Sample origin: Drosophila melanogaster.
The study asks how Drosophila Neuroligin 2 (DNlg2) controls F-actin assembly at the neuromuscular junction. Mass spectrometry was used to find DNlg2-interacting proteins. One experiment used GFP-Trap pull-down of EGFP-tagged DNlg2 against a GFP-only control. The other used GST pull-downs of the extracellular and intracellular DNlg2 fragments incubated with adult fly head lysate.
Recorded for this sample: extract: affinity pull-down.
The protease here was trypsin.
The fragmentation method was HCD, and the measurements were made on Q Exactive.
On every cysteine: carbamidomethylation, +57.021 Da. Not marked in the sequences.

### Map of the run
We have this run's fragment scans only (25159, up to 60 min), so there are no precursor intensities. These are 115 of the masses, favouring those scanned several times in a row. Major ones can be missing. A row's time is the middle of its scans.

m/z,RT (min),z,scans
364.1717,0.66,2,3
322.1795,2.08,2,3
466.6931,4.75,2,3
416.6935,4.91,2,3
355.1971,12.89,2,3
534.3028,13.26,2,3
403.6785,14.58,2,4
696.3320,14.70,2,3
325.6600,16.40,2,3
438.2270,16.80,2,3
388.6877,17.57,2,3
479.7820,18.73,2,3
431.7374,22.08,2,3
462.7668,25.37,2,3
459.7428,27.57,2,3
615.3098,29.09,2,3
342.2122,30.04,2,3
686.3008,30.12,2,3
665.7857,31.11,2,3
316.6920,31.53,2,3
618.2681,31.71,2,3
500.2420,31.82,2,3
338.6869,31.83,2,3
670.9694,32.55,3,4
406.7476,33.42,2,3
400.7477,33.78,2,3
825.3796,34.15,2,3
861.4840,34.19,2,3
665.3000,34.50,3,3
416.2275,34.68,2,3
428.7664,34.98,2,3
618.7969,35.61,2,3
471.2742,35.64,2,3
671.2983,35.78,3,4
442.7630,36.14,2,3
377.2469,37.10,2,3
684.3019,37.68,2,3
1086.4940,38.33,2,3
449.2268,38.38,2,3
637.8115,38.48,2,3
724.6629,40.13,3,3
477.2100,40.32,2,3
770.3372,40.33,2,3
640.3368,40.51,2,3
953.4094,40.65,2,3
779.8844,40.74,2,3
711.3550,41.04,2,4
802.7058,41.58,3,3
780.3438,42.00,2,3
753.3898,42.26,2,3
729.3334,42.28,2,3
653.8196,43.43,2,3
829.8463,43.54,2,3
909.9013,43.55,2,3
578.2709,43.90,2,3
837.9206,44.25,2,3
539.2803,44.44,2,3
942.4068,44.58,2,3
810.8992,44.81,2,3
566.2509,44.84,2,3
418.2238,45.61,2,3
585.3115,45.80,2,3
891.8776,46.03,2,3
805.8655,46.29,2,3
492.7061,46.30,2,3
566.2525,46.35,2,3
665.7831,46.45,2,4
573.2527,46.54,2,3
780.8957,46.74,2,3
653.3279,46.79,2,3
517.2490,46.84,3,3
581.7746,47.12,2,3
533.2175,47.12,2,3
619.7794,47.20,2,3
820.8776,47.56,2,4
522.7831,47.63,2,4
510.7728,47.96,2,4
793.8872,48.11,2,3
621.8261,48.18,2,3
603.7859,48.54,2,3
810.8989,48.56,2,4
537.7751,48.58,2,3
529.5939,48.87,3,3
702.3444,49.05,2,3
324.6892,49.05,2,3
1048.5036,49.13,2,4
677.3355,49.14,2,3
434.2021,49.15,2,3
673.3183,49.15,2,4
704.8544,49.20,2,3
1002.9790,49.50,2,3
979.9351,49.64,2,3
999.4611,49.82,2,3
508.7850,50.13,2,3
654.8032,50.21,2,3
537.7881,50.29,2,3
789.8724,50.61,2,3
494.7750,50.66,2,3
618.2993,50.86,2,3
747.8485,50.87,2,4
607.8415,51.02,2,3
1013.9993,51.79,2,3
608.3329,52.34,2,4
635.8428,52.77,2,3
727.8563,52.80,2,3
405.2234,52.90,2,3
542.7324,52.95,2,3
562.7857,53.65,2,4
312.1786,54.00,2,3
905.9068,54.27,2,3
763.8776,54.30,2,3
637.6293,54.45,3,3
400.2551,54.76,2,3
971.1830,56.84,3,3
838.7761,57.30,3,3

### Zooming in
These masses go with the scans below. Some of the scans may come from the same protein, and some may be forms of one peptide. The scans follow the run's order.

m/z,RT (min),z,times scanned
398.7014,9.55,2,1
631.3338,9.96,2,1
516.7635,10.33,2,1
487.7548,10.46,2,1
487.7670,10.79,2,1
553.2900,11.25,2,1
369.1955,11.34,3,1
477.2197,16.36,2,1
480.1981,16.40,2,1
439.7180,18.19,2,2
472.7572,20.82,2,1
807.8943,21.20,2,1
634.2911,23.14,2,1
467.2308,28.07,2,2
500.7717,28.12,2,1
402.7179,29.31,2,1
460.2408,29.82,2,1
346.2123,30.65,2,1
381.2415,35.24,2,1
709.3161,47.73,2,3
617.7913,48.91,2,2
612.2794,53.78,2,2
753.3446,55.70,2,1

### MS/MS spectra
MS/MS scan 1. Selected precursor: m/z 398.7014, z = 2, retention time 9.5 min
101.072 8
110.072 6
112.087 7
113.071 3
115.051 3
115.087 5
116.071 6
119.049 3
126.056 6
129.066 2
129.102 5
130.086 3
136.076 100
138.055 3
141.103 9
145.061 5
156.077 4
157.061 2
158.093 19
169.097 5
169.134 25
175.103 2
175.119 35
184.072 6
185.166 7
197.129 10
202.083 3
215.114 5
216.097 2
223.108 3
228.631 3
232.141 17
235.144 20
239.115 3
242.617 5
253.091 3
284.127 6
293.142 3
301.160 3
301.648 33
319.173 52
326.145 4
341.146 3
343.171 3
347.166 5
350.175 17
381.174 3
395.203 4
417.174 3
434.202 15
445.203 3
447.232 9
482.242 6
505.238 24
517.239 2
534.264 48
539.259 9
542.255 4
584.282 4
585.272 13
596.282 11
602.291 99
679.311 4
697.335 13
Annotation: 101.07 = immonium Q | 112.09 = immonium R-NH3 | 136.08 = immonium Y | 158.09 = y1-NH3 | 175.12 = y1 | 215.11 = y2-NH3 | 232.14 = y2 | 235.14 = a2 | 343.17 = y3-NH3 | 350.18 = b3 | 447.23 = y4 | 517.24 = y5-NH3 | 534.26 = y5 | 679.31 = y6-H2O | 697.34 = y6
Ranked matches:
1. VYSSQGR: 0.98
Protein: Transmembrane emp24 domain-containing protein eca (eca, Q9I7K5)
Looks chimeric with: GGSGGSYGR [z=2] - 115.05 = b2 | 202.08 = b3 | 395.20 = y3 | 539.26 = y5 | 596.28 = y6

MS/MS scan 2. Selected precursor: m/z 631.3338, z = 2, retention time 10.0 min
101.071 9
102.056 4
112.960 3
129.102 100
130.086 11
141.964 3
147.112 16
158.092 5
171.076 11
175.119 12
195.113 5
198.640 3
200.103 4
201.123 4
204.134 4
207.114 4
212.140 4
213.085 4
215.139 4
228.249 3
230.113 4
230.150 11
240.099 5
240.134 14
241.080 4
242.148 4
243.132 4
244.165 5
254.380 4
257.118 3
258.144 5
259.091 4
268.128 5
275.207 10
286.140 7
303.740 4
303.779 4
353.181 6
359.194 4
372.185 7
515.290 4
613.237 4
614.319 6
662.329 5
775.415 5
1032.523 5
Annotation: 101.07 = immonium Q | 102.06 = immonium E | 129.10 = y1-H2O | 130.09 = y1-NH3 | 147.11 = y1 | 212.14 = b2-H2O | 230.15 = b2 | 275.21 = y2 | 359.19 = b3 | 515.29 = y4-H2O | 662.33 = y5 | 775.42 = y6 | 1032.52 = y8
Ranked matches:
1. TKEQLEEEKK: 0.99
Protein: Troponin T, skeletal muscle (up, P19351)

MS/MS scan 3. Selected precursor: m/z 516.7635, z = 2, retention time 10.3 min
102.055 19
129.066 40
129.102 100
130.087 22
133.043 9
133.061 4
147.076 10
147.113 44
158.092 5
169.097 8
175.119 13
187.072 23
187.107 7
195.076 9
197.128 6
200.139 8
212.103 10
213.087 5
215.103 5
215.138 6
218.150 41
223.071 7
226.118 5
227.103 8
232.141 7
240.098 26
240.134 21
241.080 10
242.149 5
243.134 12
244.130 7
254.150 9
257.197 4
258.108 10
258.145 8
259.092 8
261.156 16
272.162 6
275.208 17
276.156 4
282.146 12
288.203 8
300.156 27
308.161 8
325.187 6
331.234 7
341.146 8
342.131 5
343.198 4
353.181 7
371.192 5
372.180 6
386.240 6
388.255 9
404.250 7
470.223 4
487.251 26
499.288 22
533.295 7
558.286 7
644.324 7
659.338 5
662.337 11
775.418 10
Against scan 2, the neutral mass is about 229.14 Da lighter. Recurring here: scan 2's y1, y2, y5 and y6.
Annotation: 102.06 = a1 | 129.10 = y1-H2O | 130.09 = y1-NH3 | 147.11 = y1 | 240.10 = b2-H2O | 241.08 = b2-NH3 | 257.20 = y2-H2O | 258.11 = b2 | 258.15 = y4-H2O(2+) | 275.21 = y2 | 343.20 = a3 | 353.18 = b3-H2O | 371.19 = b3 | 386.24 = y3-H2O | 404.25 = y3 | 533.30 = y4 | 644.32 = y5-H2O | 662.34 = y5 | 775.42 = y6
Ranked matches:
1. EQLEEEKK: 0.99
Protein: Troponin T, skeletal muscle (up, P19351)

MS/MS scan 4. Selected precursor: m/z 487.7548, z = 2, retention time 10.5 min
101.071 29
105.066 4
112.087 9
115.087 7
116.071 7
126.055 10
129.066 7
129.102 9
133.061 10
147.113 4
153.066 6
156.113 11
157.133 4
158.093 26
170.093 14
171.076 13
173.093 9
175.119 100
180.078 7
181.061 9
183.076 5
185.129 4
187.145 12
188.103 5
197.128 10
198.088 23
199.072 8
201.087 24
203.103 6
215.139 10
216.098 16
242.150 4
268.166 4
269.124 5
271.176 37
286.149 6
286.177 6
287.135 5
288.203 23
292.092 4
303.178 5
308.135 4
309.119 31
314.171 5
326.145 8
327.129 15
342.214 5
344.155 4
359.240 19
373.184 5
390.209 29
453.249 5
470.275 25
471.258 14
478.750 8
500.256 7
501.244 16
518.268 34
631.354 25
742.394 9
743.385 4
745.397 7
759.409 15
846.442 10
Annotation: 101.07 = a1 | 112.09 = immonium R-NH3 | 158.09 = y1-NH3 | 175.12 = y1 | 188.10 = a2 | 198.09 = b2-H2O | 199.07 = b2-NH3 | 216.10 = b2 | 242.15 = internal-QL | 286.15 = y2-NH3 | 303.18 = y2 | 326.15 = b3-H2O | 327.13 = b3-NH3 | 344.16 = b3 | 373.18 = y3-NH3 | 390.21 = y3 | 478.75 = p-H2O(2+) | 500.26 = y4-H2O | 501.24 = y4-NH3 | 518.27 = y4 | 631.35 = y5 | 759.41 = y6 | 846.44 = y7
Ranked matches:
1. QSQLQSQR: 0.99
Protein: GH11711p (CG17093, Q9VKT1)

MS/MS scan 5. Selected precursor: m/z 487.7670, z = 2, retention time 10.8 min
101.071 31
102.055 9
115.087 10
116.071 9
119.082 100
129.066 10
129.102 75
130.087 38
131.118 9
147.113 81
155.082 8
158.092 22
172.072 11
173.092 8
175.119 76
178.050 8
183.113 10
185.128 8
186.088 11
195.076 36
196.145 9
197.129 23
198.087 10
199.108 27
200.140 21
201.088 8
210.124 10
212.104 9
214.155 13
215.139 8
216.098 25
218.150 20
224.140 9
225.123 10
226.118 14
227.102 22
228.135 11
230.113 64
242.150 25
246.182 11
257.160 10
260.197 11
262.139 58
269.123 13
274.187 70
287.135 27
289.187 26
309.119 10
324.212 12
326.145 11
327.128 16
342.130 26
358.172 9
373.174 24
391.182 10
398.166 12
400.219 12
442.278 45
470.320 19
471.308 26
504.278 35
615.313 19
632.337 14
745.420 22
Annotation: 101.07 = immonium Q | 129.10 = y1-H2O | 130.09 = y1-NH3 | 147.11 = y1 | 200.14 = y2-H2O | 212.10 = b2-H2O | 218.15 = y2 | 230.11 = b2 | 269.12 = internal-SQA-H2O | 287.14 = internal-SQA | 289.19 = y3 | 358.17 = internal-SQAA | 400.22 = y4-NH3 | 504.28 = y5 | 615.31 = y6-NH3 | 632.34 = y6 | 745.42 = y7
Ranked matches:
1. TQLQSQAAK: 0.99
Protein: RE38146p (Dmel\CG8323, Q7JZE8)

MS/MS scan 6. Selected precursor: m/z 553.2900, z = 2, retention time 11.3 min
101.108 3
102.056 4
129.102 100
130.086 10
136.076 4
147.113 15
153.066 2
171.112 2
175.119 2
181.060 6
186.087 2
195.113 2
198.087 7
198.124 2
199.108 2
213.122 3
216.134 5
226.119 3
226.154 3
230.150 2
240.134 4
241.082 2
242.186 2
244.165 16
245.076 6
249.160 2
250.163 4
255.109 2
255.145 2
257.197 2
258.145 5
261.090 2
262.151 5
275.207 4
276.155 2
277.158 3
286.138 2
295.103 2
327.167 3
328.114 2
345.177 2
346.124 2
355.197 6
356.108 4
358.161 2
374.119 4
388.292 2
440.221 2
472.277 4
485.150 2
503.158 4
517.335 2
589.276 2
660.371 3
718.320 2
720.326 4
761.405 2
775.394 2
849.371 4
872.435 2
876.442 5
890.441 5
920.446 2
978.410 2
Annotation: 101.11 = immonium K | 102.06 = immonium E | 129.10 = y1-H2O | 130.09 = y1-NH3 | 147.11 = y1 | 198.12 = b2-H2O | 199.11 = b2-NH3 | 216.13 = b2 | 250.16 = y4-H2O(2+) | 257.20 = y2-H2O | 275.21 = y2 | 327.17 = b3-H2O | 345.18 = b3 | 388.29 = y3 | 517.34 = y4 | 761.41 = y6 | 872.44 = y7-H2O | 890.44 = y7
Ranked matches:
1. SKEEDELKK: 0.99
Protein: Troponin T, skeletal muscle (up, P19351)

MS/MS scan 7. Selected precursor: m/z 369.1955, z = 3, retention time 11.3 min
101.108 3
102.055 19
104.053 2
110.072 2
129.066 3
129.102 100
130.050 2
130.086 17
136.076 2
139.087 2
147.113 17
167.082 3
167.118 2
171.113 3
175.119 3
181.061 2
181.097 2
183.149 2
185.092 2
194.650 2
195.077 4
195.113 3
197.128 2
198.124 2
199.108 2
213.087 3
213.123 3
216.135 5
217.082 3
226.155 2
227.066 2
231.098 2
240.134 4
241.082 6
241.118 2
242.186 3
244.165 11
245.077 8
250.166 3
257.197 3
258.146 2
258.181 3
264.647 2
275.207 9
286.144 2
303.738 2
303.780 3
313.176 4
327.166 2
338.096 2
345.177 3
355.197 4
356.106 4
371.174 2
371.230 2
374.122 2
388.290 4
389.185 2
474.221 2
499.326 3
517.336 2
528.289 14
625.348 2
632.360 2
The same neutral mass as scan 6, at another charge and at about the same time. Recurring here: that scan's b2, b3, y1, y2, y3 and y4.
Annotation: 101.11 = immonium K | 102.06 = immonium E | 129.10 = y1-H2O | 130.09 = y1-NH3 | 147.11 = y1 | 194.65 = y3(2+) | 198.12 = b2-H2O | 199.11 = b2-NH3 | 216.14 = b2 | 250.17 = y4-H2O(2+) | 257.20 = y2-H2O | 258.18 = y2-NH3 | 275.21 = y2 | 327.17 = b3-H2O | 345.18 = b3 | 356.11 = internal-EED-H2O | 371.23 = internal-ELK | 374.12 = internal-EED | 388.29 = y3 | 474.22 = b4 | 499.33 = y4-H2O | 517.34 = y4 | 632.36 = y5
Ranked matches:
1. SKEEDELKK: 0.99
Protein: Troponin T, skeletal muscle (up, P19351)

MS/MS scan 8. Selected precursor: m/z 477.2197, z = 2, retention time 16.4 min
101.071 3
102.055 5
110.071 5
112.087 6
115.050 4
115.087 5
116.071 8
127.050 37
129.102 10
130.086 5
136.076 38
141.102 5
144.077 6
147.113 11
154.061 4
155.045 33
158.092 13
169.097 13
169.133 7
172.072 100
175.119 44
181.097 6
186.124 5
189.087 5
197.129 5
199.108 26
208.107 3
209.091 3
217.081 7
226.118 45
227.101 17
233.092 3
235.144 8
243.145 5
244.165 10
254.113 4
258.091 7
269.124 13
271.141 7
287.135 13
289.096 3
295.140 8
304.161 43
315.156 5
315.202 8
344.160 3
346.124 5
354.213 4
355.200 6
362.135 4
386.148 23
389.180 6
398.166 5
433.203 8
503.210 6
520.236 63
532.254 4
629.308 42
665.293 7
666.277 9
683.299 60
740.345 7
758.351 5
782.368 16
Annotation: 102.06 = immonium E | 112.09 = immonium R-NH3 | 136.08 = immonium Y | 144.08 = a2 | 154.06 = b2-H2O | 155.05 = b2-NH3 | 158.09 = y1-NH3 | 172.07 = b2 | 175.12 = y1 | 189.09 = internal-SE-CO | 217.08 = internal-SE | 243.15 = a3 | 254.11 = b3-NH3 | 271.14 = b3 | 287.14 = y2-NH3 | 304.16 = y2 | 346.12 = internal-SEE | 433.20 = y3 | 503.21 = y4-NH3 | 520.24 = y4 | 665.29 = y5-H2O | 666.28 = y5-NH3 | 683.30 = y5 | 782.37 = y6
Ranked matches:
1. GNVYSEER: 0.99
Protein: GH11711p (CG17093, Q9VKT1)

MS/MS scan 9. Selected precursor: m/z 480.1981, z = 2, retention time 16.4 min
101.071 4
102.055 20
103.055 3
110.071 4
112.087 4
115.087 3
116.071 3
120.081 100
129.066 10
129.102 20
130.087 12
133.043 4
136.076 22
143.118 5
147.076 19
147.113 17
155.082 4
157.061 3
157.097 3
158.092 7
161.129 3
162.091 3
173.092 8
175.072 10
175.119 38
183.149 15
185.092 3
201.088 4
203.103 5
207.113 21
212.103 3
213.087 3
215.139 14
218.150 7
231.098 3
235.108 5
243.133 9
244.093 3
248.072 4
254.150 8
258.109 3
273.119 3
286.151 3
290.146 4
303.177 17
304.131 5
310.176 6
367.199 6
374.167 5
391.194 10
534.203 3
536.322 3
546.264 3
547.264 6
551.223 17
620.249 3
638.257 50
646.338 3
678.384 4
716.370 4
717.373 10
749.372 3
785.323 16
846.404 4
Annotation: 112.09 = immonium R-NH3 | 120.08 = immonium F | 133.04 = immonium C(cam) | 147.08 = a2 | 157.06 = b2-H2O | 158.09 = y1-NH3 | 175.07 = b2 | 175.12 = y1 | 207.11 = internal-SF-CO | 235.11 = internal-SF | 248.07 = internal-SC | 273.12 = y2-NH3 | 290.15 = y2 | 304.13 = b3-H2O | 374.17 = y3-NH3 | 391.19 = y3 | 534.20 = y4-NH3 | 551.22 = y4 | 620.25 = y5-H2O | 638.26 = y5 | 785.32 = y6
Ranked matches:
1. SSFSCTDR: 0.99
Protein: LD06965p (CG8192, Q8T0F0)

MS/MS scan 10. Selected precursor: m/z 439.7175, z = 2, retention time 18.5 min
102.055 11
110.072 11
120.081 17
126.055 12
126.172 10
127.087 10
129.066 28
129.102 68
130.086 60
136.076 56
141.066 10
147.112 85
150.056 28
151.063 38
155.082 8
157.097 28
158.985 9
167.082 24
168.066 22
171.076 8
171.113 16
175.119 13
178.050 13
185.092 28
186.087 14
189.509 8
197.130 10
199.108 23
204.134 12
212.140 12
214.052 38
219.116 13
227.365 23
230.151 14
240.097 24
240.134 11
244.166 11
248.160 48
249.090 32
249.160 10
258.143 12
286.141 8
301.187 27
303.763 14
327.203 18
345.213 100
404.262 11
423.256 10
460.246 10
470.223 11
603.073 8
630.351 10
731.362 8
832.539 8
Annotation: 129.10 = y1-H2O | 130.09 = y1-NH3 | 147.11 = y1 | 185.09 = b2-CH4SO | 230.15 = y2-H2O | 248.16 = y2 | 249.09 = b2 | 286.14 = internal-VAD | 327.20 = y3-H2O | 345.21 = y3 | 470.22 = b5-CH4SO | 630.35 = y6
Ranked matches:
1. TM[Oxidation]VADPTK: 0.99
Protein: Peroxiredoxin 2 (Prx2, Q9V3P0)

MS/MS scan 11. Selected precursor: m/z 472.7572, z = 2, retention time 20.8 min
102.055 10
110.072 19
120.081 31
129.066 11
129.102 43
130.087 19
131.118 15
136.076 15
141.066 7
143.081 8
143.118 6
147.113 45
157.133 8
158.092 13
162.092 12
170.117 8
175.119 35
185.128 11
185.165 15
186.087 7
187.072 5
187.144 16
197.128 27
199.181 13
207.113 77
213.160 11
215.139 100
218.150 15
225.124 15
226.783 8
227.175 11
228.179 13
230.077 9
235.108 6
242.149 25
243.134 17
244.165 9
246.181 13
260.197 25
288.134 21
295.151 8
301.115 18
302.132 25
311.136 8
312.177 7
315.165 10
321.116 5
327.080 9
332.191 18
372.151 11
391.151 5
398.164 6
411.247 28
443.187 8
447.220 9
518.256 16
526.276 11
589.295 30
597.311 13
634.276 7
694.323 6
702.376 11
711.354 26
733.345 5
Annotation: 102.06 = a1 | 129.10 = y1-H2O | 130.09 = y1-NH3 | 147.11 = y1 | 215.14 = a2 | 218.15 = y2 | 225.12 = b2-H2O | 243.13 = b2 | 295.15 = y6(2+) | 301.12 = internal-ADN | 315.17 = y3-NH3 | 332.19 = y3 | 372.15 = internal-AADN | 447.22 = y4 | 518.26 = y5 | 589.30 = y6 | 702.38 = y7
Ranked matches:
1. EIIAADNAK: 0.99
Protein: Translation initiation factor eIF2B subunit gamma (eIF2B-gamma-RA, Q95SC4)

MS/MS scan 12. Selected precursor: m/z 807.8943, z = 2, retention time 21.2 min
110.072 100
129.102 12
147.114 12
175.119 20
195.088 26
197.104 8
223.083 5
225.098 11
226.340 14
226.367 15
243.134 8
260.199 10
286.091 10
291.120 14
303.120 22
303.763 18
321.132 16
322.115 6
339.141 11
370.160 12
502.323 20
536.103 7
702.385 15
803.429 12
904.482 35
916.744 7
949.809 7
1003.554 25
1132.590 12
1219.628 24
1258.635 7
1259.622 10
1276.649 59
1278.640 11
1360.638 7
Annotation: 110.07 = immonium H | 175.12 = y1 | 195.09 = internal-HG | 197.10 = internal-SH-CO | 225.10 = internal-SH | 321.13 = b3-H2O | 322.12 = b3-NH3 | 339.14 = b3 | 702.39 = y6 | 803.43 = y7 | 904.48 = y8 | 1003.55 = y9 | 1132.59 = y10 | 1219.63 = y11 | 1258.64 = y12-H2O | 1259.62 = y12-NH3 | 1276.65 = y12
Ranked matches:
1. NSHGSEVTTSQLQAR: 0.99
Protein: Large ribosomal subunit protein mL37 (CG6547-RA, B3DNM7)

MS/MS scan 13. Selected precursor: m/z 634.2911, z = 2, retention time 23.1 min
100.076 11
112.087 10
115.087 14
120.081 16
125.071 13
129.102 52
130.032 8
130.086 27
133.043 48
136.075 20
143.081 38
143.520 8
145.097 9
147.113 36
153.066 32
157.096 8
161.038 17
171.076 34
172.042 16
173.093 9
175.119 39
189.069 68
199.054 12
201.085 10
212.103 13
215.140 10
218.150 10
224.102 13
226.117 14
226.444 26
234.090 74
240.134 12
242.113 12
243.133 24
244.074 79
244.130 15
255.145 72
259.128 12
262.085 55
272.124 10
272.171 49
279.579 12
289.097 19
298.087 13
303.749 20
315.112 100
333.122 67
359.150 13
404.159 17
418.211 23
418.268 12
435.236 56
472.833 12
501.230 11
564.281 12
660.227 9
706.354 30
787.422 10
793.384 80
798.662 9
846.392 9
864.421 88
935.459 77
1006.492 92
Annotation: 112.09 = immonium R-NH3 | 115.09 = internal-AA-CO | 133.04 = a1 | 136.08 = immonium Y | 143.08 = internal-AA | 145.10 = internal-TA-CO | 173.09 = internal-TA | 175.12 = y1 | 201.09 = internal-AE | 226.12 = internal-TAA-H2O | 234.09 = a2 | 244.07 = b2-H2O | 244.13 = internal-TAA | 255.15 = y2-NH3 | 262.09 = b2 | 272.12 = internal-AAE | 272.17 = y2 | 315.11 = b3-H2O | 333.12 = b3 | 404.16 = b4 | 418.21 = y3-NH3 | 435.24 = y3 | 564.28 = y4 | 706.35 = y6 | 793.38 = y7 | 864.42 = y8 | 935.46 = y9 | 1006.49 = y10
Ranked matches:
1. CTAAASAAEYPR: 0.99
Protein: Glutamine-dependent NAD(+) synthetase (Nadsyn, Q9VYA0)

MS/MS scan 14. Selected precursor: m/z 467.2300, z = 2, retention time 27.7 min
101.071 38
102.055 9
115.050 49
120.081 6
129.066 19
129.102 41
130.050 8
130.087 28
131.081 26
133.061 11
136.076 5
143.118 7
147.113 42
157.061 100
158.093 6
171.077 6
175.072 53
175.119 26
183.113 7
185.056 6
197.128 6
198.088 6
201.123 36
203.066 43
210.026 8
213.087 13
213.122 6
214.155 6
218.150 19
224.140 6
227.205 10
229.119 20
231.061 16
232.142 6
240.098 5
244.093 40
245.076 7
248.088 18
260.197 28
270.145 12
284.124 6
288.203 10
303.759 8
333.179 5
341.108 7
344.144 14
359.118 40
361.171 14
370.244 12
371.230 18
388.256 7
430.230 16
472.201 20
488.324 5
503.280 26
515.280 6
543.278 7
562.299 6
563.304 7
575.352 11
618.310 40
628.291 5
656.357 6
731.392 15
Annotation: 101.07 = immonium Q | 129.10 = y1-H2O | 130.09 = y1-NH3 | 147.11 = y1 | 175.07 = a2 | 185.06 = b2-H2O | 203.07 = b2 | 260.20 = y2 | 344.14 = internal-DLD | 359.12 = internal-DDQ | 370.24 = y3-H2O | 371.23 = y3-NH3 | 388.26 = y3 | 472.20 = internal-LDDQ | 503.28 = y4 | 618.31 = y5 | 731.39 = y6
Ranked matches:
1. SDLDDQLK: 0.99
Protein: Troponin T, skeletal muscle (up, P19351)

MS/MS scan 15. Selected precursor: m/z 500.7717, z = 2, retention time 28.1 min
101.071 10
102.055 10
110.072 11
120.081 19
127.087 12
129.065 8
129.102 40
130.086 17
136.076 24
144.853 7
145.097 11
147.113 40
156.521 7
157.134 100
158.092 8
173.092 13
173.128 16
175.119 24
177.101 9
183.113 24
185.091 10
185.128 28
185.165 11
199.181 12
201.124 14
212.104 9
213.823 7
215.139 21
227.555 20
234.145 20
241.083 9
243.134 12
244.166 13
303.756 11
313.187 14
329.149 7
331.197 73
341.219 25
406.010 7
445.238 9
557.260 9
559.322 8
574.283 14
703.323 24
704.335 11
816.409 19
Annotation: 102.06 = immonium E | 129.10 = y1-H2O | 130.09 = y1-NH3 | 147.11 = y1 | 157.13 = a2 | 185.09 = internal-PS | 185.13 = b2 | 212.10 = internal-NP | 215.14 = internal-LE-CO | 234.15 = y2 | 243.13 = internal-LE | 313.19 = y3-H2O | 331.20 = y3 | 445.24 = y4 | 557.26 = y5-NH3 | 574.28 = y5 | 703.32 = y6 | 816.41 = y7
Ranked matches:
1. ALLEENPSK: 0.90
Protein: Longitudinals lacking protein-like (lolal, Q7KRI2)

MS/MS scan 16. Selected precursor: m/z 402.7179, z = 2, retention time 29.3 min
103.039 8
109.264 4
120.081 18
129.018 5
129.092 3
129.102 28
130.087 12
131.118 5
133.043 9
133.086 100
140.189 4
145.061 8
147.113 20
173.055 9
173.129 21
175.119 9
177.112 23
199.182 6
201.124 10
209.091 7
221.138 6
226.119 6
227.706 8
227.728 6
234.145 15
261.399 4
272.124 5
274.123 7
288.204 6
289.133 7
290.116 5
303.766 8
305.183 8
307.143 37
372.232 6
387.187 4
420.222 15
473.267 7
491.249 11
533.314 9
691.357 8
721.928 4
Annotation: 129.10 = y1-H2O | 130.09 = y1-NH3 | 133.04 = immonium C(cam) | 145.06 = a2 | 147.11 = y1 | 173.06 = b2 | 272.12 = b3 | 289.13 = y2-H2O | 290.12 = y2-NH3 | 307.14 = y2 | 533.31 = y4
Ranked matches:
1. DGVILCK: 0.98
Protein: Transgelin (Chd64, Q9VZI1)

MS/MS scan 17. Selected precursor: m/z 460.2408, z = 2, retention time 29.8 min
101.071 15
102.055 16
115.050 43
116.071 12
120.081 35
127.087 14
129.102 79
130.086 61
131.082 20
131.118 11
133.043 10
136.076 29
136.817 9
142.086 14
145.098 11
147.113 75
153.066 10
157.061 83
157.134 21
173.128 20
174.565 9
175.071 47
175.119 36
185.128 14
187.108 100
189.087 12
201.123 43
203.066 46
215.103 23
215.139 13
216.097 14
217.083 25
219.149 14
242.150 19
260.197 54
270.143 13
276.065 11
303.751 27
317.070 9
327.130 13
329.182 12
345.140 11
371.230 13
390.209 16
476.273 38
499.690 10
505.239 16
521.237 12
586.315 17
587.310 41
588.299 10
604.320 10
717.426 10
Annotation: 101.07 = immonium Q | 102.06 = immonium E | 129.10 = y1-H2O | 130.09 = y1-NH3 | 147.11 = y1 | 175.07 = a2 | 203.07 = b2 | 260.20 = y2 | 327.13 = internal-QSE-H2O | 329.18 = internal-LQS | 345.14 = internal-QSE | 371.23 = y3-H2O | 476.27 = y4 | 586.32 = y5-H2O | 587.31 = y5-NH3 | 604.32 = y5 | 717.43 = y6
Ranked matches:
1. SDLQSELK: 0.99
Protein: RNA-directed DNA polymerase (A0A650D808)

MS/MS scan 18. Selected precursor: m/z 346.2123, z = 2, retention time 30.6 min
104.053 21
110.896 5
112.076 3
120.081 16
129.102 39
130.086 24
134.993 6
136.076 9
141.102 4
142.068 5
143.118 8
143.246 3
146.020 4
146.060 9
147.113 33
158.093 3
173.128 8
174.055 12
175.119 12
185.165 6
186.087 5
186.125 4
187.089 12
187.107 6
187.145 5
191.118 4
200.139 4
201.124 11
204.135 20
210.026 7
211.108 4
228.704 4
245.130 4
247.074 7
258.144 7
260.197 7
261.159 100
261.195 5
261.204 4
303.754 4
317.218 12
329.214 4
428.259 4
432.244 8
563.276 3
Annotation: nothing assigned
Ranked matches: unknown

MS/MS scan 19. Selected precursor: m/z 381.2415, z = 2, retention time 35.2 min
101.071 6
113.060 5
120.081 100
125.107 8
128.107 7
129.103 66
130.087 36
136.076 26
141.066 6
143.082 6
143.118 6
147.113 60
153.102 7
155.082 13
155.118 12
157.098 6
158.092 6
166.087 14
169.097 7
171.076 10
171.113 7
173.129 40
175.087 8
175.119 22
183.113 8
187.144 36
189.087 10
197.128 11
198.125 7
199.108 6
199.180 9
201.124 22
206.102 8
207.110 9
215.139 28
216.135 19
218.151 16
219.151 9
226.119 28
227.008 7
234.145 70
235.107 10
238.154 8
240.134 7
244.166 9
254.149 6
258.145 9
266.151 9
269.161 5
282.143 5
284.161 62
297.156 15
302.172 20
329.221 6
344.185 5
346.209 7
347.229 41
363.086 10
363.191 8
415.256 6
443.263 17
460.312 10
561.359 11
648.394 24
Annotation: 129.10 = y1-H2O | 130.09 = y1-NH3 | 147.11 = y1 | 173.13 = a2 | 183.11 = b2-H2O | 201.12 = b2 | 216.14 = y2-H2O | 234.15 = y2 | 284.16 = b3-H2O | 302.17 = b3 | 329.22 = y3-H2O | 347.23 = y3 | 415.26 = b4 | 460.31 = y4 | 561.36 = y5 | 648.39 = y6
Ranked matches:
1. LSTLLSK: 0.99
Protein: LD06965p (CG8192, Q8T0F0)

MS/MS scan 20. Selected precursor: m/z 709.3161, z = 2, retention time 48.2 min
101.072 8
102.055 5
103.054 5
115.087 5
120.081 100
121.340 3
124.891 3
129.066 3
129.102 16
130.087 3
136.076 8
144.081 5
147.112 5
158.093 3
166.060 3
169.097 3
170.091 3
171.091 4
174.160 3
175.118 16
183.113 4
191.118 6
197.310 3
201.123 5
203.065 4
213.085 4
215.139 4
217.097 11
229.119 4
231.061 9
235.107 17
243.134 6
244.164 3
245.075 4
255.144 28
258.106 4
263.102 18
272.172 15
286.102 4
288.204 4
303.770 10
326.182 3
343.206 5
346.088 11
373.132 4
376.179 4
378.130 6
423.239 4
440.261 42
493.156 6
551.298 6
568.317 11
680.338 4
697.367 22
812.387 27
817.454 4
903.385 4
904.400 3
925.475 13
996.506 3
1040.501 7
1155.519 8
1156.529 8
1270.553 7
Annotation: 101.07 = immonium Q | 102.06 = immonium E | 120.08 = immonium F | 158.09 = y1-NH3 | 169.10 = internal-PA | 175.12 = y1 | 201.12 = internal-DL-CO | 203.07 = internal-DD-CO | 229.12 = internal-DL | 231.06 = internal-DD | 235.11 = a2 | 245.08 = internal-DE | 255.14 = y2-NH3 | 258.11 = internal-EQ | 263.10 = b2 | 272.17 = y2 | 326.18 = y3-NH3 | 343.21 = y3 | 346.09 = internal-DDD | 373.13 = internal-DEQ | 378.13 = b3 | 423.24 = y4-NH3 | 440.26 = y4 | 493.16 = b4 | 551.30 = y5-NH3 | 568.32 = y5 | 680.34 = y6-NH3 | 697.37 = y6 | 812.39 = y7 | 925.48 = y8 | 1040.50 = y9 | 1155.52 = y10 | 1156.53 = y10 iso1 | 1270.55 = y11
Ranked matches:
1. FDDDLDEQPAPR: 0.99
Protein: GH11711p (CG17093, Q9VKT1)

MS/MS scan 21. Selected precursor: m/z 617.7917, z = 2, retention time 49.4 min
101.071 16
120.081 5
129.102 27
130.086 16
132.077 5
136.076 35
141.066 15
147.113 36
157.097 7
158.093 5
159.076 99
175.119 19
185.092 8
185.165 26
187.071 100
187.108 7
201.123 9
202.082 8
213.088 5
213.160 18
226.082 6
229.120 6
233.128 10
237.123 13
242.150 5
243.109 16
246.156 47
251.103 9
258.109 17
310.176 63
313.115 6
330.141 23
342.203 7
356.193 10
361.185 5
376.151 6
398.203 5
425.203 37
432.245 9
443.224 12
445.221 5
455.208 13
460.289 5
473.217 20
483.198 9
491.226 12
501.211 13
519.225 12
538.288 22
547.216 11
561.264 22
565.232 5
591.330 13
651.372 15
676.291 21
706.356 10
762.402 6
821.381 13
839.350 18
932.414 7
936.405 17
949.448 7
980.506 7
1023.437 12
Annotation: 101.07 = immonium Q | 158.09 = y1-NH3 | 159.08 = a2 | 175.12 = y1 | 187.07 = b2 | 246.16 = y2 | 460.29 = y4 | 591.33 = y5 | 706.36 = y6 | 821.38 = y7 | 932.41 = y8-NH3 | 949.45 = y8
Ranked matches:
1. ADVQDDMTIAR: 0.99
Protein: aldehyde dehydrogenase (NAD(+)) (Q4QPQ0)

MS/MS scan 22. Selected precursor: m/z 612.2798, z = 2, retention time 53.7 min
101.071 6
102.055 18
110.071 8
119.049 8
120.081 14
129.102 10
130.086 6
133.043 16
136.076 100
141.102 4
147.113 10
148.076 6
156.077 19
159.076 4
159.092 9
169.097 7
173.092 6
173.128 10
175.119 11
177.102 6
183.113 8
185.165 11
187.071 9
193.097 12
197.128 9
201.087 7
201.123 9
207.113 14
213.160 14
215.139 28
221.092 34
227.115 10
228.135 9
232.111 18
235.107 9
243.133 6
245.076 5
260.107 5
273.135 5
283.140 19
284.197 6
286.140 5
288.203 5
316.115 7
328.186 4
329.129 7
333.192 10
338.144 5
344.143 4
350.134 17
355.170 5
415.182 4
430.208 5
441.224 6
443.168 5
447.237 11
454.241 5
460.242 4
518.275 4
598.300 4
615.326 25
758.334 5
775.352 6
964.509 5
Annotation: 102.06 = immonium E | 129.10 = y1-H2O | 130.09 = y1-NH3 | 133.04 = immonium C(cam) | 136.08 = immonium Y | 147.11 = y1 | 159.09 = immonium W | 193.10 = a2 | 221.09 = b2 | 283.14 = internal-PAN | 286.14 = internal-GEV | 329.13 = internal-CPA | 333.19 = y2 | 350.13 = b3 | 430.21 = y3-NH3 | 443.17 = internal-CPAN | 447.24 = y3 | 518.28 = y4 | 598.30 = y5-NH3 | 615.33 = y5 | 758.33 = y6-NH3 | 775.35 = y6
Ranked matches:
1. YGEVCPANWK: 0.99
Protein: Peroxiredoxin 2 (Prx2, Q9V3P0)

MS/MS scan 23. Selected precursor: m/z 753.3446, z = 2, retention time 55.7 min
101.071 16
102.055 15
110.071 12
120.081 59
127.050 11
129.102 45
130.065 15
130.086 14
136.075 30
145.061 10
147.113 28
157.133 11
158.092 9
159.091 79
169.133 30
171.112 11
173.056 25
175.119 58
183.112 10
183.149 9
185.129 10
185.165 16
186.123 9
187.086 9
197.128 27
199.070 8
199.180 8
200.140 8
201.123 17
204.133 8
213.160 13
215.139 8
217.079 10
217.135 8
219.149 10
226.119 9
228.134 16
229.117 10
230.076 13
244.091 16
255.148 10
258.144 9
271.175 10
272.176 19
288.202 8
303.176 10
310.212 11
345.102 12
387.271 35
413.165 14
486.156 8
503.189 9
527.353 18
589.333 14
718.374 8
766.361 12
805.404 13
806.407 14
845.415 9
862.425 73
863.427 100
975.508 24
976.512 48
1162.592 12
Annotation: 102.06 = immonium E | 145.06 = a2 | 158.09 = y1-NH3 | 159.09 = immonium W | 173.06 = b2 | 175.12 = y1 | 230.08 = b3 | 258.14 = internal-LGS | 271.18 = y2-NH3 | 288.20 = y2 | 345.10 = b4 | 387.27 = y3 | 589.33 = y5 | 718.37 = y6 | 805.40 = y7 | 862.43 = y8 | 975.51 = y9
Ranked matches:
1. GDGDWLGSESDVLR: 0.99
Protein: GH11711p (CG17093, Q9VKT1)

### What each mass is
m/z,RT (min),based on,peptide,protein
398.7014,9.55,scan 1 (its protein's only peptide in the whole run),VYSSQGR,eca (rests on one peptide)
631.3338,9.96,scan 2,TKEQLEEEKK,up
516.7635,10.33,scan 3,EQLEEEKK,up
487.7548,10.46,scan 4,QSQLQSQR,GH11711p (Q9VKT1)
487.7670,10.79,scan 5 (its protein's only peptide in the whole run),TQLQSQAAK,RE38146p (Q7JZE8) (rests on one peptide)
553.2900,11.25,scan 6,SKEEDELKK,up
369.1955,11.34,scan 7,SKEEDELKK,up
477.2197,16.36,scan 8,GNVYSEER,GH11711p (Q9VKT1)
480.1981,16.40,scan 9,SSFSCTDR,LD06965p (Q8T0F0)
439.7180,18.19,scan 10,TM[Oxidation]VADPTK,Prx2
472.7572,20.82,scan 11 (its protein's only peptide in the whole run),EIIAADNAK,eIF2B-gamma-RA (rests on one peptide)
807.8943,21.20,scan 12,NSHGSEVTTSQLQAR,Large ribosomal subunit protein mL37 (B3DNM7)
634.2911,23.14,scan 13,CTAAASAAEYPR,Nadsyn
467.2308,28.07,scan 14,SDLDDQLK,up
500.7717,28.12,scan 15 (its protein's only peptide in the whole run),ALLEENPSK,lolal (rests on one peptide)
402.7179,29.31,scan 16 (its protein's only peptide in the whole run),DGVILCK,Chd64 (rests on one peptide)
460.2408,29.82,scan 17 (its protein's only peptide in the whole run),SDLQSELK,RNA-directed DNA polymerase (A0A650D808) (rests on one peptide)
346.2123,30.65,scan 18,unassigned,-
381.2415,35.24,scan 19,LSTLLSK,LD06965p (Q8T0F0)
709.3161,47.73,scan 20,FDDDLDEQPAPR,GH11711p (Q9VKT1)
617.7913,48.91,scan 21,ADVQDDMTIAR,aldehyde dehydrogenase (NAD(+)) (Q4QPQ0)
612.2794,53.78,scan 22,YGEVCPANWK,Prx2
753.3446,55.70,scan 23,GDGDWLGSESDVLR,GH11711p (Q9VKT1)

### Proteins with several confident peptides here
- Scans 2, 3, 6, 7 and 14: 4 peptides of Troponin T, skeletal muscle (up, P19351). These scans cover residues 47-54, 65-73 and 168-177 of its 397 residues.
- Scans 4, 8, 20 and 23: 4 peptides of GH11711p (CG17093, Q9VKT1). These scans cover residues 662-669, 678-689, 793-800 and 1015-1028 of its 1073 residues.
- Scans 9 and 19: 2 peptides of LD06965p (CG8192, Q8T0F0). These scans cover residues 136-150 of its 431 residues.
- Scans 10 and 22: 2 peptides of Peroxiredoxin 2 (Prx2, Q9V3P0). These scans cover residues 164-173 and 178-185 of its 194 residues.